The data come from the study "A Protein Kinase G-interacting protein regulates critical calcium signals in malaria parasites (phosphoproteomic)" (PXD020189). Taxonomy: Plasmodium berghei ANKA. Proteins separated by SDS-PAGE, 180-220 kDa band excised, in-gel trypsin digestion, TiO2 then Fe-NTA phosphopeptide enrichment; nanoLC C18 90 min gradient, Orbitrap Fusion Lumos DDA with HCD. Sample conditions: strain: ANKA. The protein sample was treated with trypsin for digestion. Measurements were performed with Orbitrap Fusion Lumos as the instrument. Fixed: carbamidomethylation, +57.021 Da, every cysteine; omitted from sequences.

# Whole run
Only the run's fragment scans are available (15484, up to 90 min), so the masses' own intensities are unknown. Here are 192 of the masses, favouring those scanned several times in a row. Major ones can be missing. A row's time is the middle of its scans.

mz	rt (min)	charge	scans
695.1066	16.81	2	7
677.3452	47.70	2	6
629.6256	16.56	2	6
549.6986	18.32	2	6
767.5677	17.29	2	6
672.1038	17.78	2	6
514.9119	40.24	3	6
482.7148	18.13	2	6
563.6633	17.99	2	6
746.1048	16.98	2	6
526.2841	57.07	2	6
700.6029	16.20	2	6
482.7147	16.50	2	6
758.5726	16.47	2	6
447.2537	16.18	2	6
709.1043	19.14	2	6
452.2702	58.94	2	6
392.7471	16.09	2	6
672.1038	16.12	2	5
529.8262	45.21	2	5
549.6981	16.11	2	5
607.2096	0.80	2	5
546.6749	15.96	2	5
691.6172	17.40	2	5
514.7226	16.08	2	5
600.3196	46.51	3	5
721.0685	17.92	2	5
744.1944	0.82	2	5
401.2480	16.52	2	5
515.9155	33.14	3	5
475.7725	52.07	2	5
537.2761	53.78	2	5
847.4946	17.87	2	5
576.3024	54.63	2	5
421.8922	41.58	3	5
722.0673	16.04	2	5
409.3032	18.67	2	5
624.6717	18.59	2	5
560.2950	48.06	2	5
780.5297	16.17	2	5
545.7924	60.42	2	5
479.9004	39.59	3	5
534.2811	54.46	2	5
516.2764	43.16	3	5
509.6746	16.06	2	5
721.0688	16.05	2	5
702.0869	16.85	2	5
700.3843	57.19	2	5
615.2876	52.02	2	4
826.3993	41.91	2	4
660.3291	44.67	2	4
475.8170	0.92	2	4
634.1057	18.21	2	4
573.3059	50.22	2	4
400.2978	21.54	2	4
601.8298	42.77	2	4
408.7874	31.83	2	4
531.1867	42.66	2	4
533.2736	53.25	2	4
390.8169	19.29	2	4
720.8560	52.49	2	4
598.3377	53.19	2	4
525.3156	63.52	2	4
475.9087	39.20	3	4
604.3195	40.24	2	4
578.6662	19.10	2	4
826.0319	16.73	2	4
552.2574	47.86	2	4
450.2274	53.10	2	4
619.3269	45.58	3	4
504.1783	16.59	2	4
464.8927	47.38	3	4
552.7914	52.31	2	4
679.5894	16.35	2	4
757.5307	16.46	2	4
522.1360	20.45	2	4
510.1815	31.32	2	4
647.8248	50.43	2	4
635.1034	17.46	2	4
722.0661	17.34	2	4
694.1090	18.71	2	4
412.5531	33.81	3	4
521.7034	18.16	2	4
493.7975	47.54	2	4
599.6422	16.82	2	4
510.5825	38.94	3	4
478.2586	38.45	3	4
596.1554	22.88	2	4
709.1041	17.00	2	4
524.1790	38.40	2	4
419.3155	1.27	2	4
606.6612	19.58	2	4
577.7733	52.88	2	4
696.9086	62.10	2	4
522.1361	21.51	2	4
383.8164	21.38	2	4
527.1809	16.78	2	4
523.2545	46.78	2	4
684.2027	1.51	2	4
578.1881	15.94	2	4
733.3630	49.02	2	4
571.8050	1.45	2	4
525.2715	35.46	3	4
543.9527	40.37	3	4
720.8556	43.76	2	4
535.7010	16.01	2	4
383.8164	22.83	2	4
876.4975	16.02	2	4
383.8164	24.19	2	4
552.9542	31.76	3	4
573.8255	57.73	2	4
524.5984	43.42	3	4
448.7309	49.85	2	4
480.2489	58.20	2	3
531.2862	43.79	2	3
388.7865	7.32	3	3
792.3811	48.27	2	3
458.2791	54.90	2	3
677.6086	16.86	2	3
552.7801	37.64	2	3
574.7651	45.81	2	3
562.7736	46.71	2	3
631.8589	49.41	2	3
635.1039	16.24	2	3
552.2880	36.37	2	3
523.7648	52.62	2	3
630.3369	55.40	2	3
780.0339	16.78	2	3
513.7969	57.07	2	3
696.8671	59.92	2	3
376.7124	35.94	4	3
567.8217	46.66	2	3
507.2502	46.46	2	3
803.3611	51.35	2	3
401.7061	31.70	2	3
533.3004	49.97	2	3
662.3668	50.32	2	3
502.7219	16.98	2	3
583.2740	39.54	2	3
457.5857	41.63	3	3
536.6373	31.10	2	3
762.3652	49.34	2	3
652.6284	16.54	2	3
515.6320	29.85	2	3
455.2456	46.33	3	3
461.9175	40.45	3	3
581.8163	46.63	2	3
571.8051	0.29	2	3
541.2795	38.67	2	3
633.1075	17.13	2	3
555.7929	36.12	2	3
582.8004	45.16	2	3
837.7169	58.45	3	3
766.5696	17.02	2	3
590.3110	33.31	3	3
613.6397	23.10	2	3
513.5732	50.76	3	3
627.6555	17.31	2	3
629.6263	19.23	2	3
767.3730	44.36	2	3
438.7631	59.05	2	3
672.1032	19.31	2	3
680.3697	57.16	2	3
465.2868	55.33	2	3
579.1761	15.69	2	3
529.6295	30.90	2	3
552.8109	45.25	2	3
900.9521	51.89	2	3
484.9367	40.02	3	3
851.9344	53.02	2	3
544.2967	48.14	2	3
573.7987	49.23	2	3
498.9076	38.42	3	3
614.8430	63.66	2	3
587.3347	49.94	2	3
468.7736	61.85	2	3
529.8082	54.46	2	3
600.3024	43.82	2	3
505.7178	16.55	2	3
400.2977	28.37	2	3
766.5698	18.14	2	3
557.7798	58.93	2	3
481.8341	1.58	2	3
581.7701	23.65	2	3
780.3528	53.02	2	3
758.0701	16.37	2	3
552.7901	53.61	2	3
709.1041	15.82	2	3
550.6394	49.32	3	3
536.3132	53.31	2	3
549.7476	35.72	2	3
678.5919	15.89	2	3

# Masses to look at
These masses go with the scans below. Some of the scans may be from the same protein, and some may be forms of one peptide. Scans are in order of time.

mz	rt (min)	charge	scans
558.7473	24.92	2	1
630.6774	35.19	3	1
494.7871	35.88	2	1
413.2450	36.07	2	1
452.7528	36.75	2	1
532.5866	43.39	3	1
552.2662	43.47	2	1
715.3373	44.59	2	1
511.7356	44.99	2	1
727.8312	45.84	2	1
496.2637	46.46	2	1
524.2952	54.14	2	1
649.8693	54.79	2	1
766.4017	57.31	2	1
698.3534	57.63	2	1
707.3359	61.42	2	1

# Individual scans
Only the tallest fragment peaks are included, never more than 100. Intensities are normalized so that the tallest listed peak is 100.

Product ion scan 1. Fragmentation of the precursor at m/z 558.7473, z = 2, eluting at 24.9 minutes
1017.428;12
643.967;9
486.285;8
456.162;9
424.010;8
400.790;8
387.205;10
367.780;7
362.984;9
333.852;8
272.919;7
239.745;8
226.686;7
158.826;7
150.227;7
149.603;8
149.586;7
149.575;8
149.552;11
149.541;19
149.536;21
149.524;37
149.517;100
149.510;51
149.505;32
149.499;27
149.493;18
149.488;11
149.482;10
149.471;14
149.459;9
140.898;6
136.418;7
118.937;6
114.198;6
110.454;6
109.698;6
Best match: VSETCETYK [55%]
Protein: Dynein heavy chain, putative (PBANKA_0416100, A0A509AED0), if the peptide is right
Identified fragments: 1017.428 = y8

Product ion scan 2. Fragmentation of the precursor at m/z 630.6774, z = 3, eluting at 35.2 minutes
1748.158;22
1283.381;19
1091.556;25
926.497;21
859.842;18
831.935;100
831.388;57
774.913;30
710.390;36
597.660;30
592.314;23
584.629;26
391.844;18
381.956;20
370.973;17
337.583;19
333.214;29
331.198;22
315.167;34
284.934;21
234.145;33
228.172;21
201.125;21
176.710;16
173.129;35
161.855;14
Best match: VKNESLKAETQSIEVSK [90%]
Protein: Dynein heavy chain, putative (PBANKA_0416100, A0A509AED0)
Identified fragments: 831.935 = y15²⁺; 710.390 = y13²⁺; 234.145 = y2; 597.660 = y16³⁺; 774.913 = y14²⁺; 333.214 = y3; 1091.556 = y10; 228.172 = b2

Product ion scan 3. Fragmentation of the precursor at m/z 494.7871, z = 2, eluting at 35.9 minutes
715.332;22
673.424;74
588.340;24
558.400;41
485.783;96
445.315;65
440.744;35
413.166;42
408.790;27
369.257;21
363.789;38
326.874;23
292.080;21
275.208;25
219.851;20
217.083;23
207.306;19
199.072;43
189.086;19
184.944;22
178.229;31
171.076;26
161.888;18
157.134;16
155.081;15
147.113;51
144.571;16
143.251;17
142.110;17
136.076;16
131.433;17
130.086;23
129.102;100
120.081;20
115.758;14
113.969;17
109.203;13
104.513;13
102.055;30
Best match: ESVDIGLKK [99%]
Protein: Dynein heavy chain, putative (PBANKA_0416100, A0A509AED0)
Identified fragments: 129.102 = y1-H2O; 485.783 = precursor-H2O²⁺; 673.424 = y6; 445.315 = y4; 147.113 = y1; 199.072 = b2-H2O; 413.166 = b4-H2O; 558.400 = y5; 102.055 = a1; 275.208 = y2; 130.086 = y1-NH3; 217.083 = b2; 189.086 = a2

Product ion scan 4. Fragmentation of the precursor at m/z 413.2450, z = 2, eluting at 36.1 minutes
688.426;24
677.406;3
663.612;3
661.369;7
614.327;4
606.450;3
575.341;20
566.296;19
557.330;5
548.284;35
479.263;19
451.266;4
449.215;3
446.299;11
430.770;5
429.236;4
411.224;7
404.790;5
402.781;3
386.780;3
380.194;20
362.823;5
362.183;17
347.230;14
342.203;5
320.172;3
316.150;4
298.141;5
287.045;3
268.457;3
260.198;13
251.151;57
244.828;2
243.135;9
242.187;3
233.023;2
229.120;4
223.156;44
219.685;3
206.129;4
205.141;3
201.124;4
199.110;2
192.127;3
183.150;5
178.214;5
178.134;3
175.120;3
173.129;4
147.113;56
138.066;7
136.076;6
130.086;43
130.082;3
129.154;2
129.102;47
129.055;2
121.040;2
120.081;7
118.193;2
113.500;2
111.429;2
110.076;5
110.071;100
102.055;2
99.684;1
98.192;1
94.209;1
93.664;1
Best match: HLEVSLK [99%]
Protein: Dynein heavy chain, putative (PBANKA_0416100, A0A509AED0)
Identified fragments: 110.071 = H immonium; 251.151 = b2; 147.113 = y1; 129.102 = y1-H2O; 223.156 = a2; 130.086 = y1-NH3; 548.284 = b5-H2O; 688.426 = y6; 575.341 = y5; 380.194 = b3; 566.296 = b5; 479.263 = b4; 362.183 = b3-H2O; 347.230 = y3; 260.198 = y2; 446.299 = y4; 243.135 = internal LE; 661.369 = b6-H2O; 557.330 = y5-H2O; 298.141 = internal EVS-H2O; 342.203 = internal LEV; 451.266 = a4; 429.236 = internal LEVS; 201.124 = internal SL; 229.120 = internal EV; 316.150 = internal EVS; 173.129 = internal SL-CO; 242.187 = y2-H2O; 102.055 = E immonium

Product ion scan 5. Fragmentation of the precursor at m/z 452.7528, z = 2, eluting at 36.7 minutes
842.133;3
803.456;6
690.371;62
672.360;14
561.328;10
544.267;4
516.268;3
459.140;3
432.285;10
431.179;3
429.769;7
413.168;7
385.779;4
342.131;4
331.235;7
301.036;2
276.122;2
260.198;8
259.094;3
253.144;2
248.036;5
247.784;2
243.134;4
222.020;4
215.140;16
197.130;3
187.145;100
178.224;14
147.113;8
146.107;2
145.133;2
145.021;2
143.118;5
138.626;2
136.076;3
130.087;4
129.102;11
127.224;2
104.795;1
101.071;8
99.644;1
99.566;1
Best match: TLEETALK [99%]
Protein: Dynein heavy chain, putative (PBANKA_0416100, A0A509AED0)
Identified fragments: 187.145 = a2; 690.371 = y6; 215.140 = b2; 672.360 = y6-H2O; 129.102 = y1-H2O; 432.285 = y4; 561.328 = y5; 260.198 = y2; 147.113 = y1; 331.235 = y3; 803.456 = y7; 130.087 = y1-NH3; 243.134 = internal LE; 431.179 = internal EETA; 259.094 = internal EE; 197.130 = b2-H2O

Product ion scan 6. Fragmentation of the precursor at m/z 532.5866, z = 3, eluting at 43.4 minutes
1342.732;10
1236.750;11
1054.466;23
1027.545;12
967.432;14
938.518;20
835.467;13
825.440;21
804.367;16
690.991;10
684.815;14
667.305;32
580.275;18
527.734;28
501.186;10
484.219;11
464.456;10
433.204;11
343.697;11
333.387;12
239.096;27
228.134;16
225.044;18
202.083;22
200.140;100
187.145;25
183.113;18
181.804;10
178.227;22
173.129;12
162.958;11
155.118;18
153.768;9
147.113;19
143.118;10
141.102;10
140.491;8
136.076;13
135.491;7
Best match: NINSLSYHSFGNDK [99%]
Protein: Dynein heavy chain, putative (PBANKA_0416100, A0A509AED0)
Identified fragments: 200.140 = a2; 667.305 = y6; 527.734 = y9²⁺; 1054.466 = y9; 202.083 = internal NS; 147.113 = y1; 580.275 = y5; 228.134 = b2; 804.367 = y7; 684.815 = y12²⁺; 967.432 = y8; 136.076 = Y immonium; 484.219 = y8²⁺; 433.204 = y4

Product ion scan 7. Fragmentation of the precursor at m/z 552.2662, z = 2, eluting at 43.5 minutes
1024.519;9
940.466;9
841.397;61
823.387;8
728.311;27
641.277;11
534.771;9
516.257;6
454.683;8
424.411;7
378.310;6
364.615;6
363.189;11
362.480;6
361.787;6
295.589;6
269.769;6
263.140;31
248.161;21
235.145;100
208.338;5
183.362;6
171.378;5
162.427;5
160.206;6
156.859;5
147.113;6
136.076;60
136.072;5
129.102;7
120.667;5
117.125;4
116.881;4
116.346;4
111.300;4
Best match: YVLSYDDTK [99%]
Protein: Dynein heavy chain, putative (PBANKA_0416100, A0A509AED0)
Identified fragments: 235.145 = a2; 841.397 = y7; 136.076 = Y immonium; 263.140 = b2; 728.311 = y6; 248.161 = y2; 641.277 = y5; 363.189 = y3; 940.466 = y8; 823.387 = y7-H2O; 129.102 = y1-H2O; 147.113 = y1

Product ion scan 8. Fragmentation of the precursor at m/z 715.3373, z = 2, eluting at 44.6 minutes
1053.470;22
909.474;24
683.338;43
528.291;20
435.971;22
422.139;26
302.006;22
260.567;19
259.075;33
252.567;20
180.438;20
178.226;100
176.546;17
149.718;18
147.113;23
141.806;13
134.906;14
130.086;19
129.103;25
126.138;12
Best match: [-17.0265]-QM[+15.9949]YVNKYDEIK [80%]
Protein: Dynein heavy chain, putative (PBANKA_0416100, A0A509AED0), if the peptide is right
Identified fragments: 683.338 = precursor-CH4SO²⁺; 259.075 = b2; 422.139 = b3; 129.103 = y1-H2O; 909.474 = y7; 147.113 = y1; 130.086 = y1-NH3

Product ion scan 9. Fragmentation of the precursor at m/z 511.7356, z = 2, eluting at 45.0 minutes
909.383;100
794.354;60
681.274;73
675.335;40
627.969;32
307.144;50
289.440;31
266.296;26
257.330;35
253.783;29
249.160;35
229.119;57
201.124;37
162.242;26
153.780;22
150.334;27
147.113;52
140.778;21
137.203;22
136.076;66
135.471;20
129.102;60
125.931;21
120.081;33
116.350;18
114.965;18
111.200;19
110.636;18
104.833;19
Best match: LDIENMCK [99%]
Protein: Dynein heavy chain, putative (PBANKA_0416100, A0A509AED0)
Identified fragments: 909.383 = y7; 681.274 = y5; 794.354 = y6; 129.102 = y1-H2O; 229.119 = b2; 147.113 = y1; 307.144 = y2; 201.124 = a2

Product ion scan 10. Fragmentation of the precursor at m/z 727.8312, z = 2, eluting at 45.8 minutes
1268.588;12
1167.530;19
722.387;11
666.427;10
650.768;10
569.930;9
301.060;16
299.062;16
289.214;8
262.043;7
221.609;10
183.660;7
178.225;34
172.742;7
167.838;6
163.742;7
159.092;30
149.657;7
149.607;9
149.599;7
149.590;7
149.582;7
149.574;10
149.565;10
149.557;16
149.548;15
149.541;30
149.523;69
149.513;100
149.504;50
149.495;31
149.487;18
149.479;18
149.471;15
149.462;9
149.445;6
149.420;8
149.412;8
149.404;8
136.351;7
Best match: WTEDSNNFSNIK [90%]
Protein: Dynein heavy chain, putative (PBANKA_0416100, A0A509AED0)
Identified fragments: 159.092 = W immonium; 1167.530 = y10; 1268.588 = y11; 722.387 = y6

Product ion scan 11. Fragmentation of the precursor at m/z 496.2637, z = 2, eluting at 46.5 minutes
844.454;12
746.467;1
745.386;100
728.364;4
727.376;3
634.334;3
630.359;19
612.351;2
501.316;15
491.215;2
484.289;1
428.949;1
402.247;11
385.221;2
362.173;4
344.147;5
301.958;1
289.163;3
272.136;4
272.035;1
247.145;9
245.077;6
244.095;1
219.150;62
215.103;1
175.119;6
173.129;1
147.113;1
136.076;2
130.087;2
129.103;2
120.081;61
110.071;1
Best match: FVDEVLNR [99%]
Protein: Dynein heavy chain, putative (PBANKA_0416100, A0A509AED0)
Identified fragments: 745.386 = y6; 219.150 = a2; 120.081 = F immonium; 630.359 = y5; 501.316 = y4; 844.454 = y7; 402.247 = y3; 247.145 = b2; 245.077 = internal DE; 175.119 = y1; 344.147 = internal VDE; 362.173 = b3; 728.364 = y6-NH3; 272.136 = y2-NH3; 727.376 = y6-H2O; 289.163 = y2; 385.221 = y3-NH3; 491.215 = b4; 612.351 = y5-H2O; 215.103 = internal VD; 484.289 = y4-NH3

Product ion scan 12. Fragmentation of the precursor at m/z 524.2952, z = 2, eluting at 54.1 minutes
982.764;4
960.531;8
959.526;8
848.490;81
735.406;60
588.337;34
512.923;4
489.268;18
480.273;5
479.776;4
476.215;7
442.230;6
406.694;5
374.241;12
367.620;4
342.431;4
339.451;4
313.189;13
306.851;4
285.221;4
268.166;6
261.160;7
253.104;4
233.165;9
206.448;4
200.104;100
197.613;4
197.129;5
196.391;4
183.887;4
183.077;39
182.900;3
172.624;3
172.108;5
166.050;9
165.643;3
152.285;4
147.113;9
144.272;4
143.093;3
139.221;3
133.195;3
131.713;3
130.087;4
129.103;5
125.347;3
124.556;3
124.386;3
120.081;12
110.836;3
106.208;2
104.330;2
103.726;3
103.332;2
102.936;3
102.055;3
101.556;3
Best match: AQLFVDNLK [99%]
Protein: Dynein heavy chain, putative (PBANKA_0416100, A0A509AED0)
Identified fragments: 200.104 = b2; 848.490 = y7; 735.406 = y6; 183.077 = b2-NH3; 588.337 = y5; 489.268 = y4; 313.189 = b3; 120.081 = F immonium; 374.241 = y3; 233.165 = internal LF-CO; 147.113 = y1; 960.531 = y8-NH3 isotope; 959.526 = y8-NH3; 476.215 = internal FVDN; 261.160 = internal LF; 442.230 = internal VDNL; 129.103 = y1-H2O; 480.273 = y8-H2O²⁺ isotope; 172.108 = a2; 479.776 = y8-H2O²⁺; 130.087 = y1-NH3

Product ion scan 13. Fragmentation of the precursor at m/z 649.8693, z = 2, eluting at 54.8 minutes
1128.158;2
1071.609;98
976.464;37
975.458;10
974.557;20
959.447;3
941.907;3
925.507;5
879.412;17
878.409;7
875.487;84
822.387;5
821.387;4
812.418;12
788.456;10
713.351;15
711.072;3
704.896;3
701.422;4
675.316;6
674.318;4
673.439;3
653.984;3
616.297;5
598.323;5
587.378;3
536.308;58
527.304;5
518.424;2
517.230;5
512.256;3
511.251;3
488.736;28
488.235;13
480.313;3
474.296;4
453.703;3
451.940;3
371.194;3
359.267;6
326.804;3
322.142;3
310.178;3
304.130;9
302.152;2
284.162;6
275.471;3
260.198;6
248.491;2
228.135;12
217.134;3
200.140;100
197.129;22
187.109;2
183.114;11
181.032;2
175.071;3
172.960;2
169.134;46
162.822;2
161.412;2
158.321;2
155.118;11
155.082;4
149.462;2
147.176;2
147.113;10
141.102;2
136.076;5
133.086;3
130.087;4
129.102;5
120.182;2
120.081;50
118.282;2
Best match: NIPVSSNIDVIK [99%]
Protein: Dynein heavy chain, putative (PBANKA_0416100, A0A509AED0)
Identified fragments: 200.140 = a2; 1071.609 = y10; 875.487 = y8; 536.308 = y10²⁺; 169.134 = internal PV-CO; 197.129 = internal PV; 974.557 = y9; 228.135 = b2; 788.456 = y7; 147.113 = y1; 260.198 = y2; 359.267 = y3; 284.162 = internal PVS; 527.304 = y10-H2O²⁺; 598.323 = b6; 129.102 = y1-H2O; 474.296 = y4; 701.422 = y6; 130.087 = y1-NH3; 587.378 = y5; 371.194 = internal PVSS; 175.071 = internal SS; 187.109 = internal VS

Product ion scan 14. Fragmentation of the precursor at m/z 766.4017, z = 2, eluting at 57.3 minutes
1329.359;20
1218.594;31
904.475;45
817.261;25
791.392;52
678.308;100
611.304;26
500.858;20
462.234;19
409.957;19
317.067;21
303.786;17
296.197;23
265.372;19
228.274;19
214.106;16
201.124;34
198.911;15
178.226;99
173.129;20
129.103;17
Best match: LSIENALISENSNK [90%]
Protein: Dynein heavy chain, putative (PBANKA_0416100, A0A509AED0)
Identified fragments: 678.308 = y6; 791.392 = y7; 904.475 = y8; 201.124 = b2; 1218.594 = y11; 611.304 = b6-NH3; 296.197 = b3-H2O; 173.129 = a2; 462.234 = y4; 129.103 = y1-H2O

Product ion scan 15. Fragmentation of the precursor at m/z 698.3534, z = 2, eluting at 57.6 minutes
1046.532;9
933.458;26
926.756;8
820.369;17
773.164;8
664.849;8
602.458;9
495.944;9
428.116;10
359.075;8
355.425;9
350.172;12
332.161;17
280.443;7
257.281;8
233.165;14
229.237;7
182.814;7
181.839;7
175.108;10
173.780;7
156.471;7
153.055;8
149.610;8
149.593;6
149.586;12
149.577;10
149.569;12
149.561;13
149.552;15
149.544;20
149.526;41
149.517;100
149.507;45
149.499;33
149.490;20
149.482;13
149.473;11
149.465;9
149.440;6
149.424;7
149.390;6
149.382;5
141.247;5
Best match: TTFLLSDNDIEK [90%]
Protein: Dynein heavy chain, putative (PBANKA_0416100, A0A509AED0)
Identified fragments: 933.458 = y8; 332.161 = b3-H2O; 820.369 = y7; 350.172 = b3; 175.108 = a2; 1046.532 = y9

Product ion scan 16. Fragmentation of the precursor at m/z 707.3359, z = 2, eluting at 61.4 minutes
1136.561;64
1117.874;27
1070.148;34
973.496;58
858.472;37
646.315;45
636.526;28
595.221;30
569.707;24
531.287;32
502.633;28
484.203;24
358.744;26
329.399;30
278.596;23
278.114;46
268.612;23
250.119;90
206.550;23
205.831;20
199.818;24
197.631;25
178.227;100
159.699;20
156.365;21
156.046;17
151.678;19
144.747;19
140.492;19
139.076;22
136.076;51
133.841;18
Best match: NYYDVLDIENR [99%]
Protein: Dynein heavy chain, putative (PBANKA_0416100, A0A509AED0)
Identified fragments: 250.119 = a2; 1136.561 = y9; 973.496 = y8; 136.076 = Y immonium; 278.114 = b2; 646.315 = y5; 858.472 = y7; 531.287 = y4

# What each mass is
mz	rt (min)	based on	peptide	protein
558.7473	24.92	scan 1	VSETCETYK (uncertain)	Dynein heavy chain, putative (A0A509AED0), if the peptide is right
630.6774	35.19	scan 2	VKNESLKAETQSIEVSK	Dynein heavy chain, putative (A0A509AED0)
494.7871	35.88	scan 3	ESVDIGLKK	Dynein heavy chain, putative (A0A509AED0)
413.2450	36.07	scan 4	HLEVSLK	Dynein heavy chain, putative (A0A509AED0)
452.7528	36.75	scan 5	TLEETALK	Dynein heavy chain, putative (A0A509AED0)
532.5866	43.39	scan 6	NINSLSYHSFGNDK	Dynein heavy chain, putative (A0A509AED0)
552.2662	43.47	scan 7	YVLSYDDTK	Dynein heavy chain, putative (A0A509AED0)
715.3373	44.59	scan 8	[-17.0265]-QM[+15.9949]YVNKYDEIK (uncertain)	Dynein heavy chain, putative (A0A509AED0), if the peptide is right
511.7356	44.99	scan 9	LDIENMCK	Dynein heavy chain, putative (A0A509AED0)
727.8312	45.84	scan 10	WTEDSNNFSNIK	Dynein heavy chain, putative (A0A509AED0)
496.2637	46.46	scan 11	FVDEVLNR	Dynein heavy chain, putative (A0A509AED0)
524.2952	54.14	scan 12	AQLFVDNLK	Dynein heavy chain, putative (A0A509AED0)
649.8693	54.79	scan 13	NIPVSSNIDVIK	Dynein heavy chain, putative (A0A509AED0)
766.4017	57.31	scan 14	LSIENALISENSNK	Dynein heavy chain, putative (A0A509AED0)
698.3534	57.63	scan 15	TTFLLSDNDIEK	Dynein heavy chain, putative (A0A509AED0)
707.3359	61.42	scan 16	NYYDVLDIENR	Dynein heavy chain, putative (A0A509AED0)

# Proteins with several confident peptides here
- Scans 2, 3, 4, 5, 6, 7, 9, 10, 11, 12, 13, 14, 15 and 16: 14 peptides of Dynein heavy chain, putative (PBANKA_0416100, A0A509AED0). These scans cover residues 3857-3868, 4135-4143, 4179-4195, 4398-4414, 4418-4425, 4447-4458, 4500-4520, 4534-4547, 4690-4696, 5003-5016, 5037-5047 and 5086-5093 of its 5834 residues. Scans 1 and 8 may belong here too.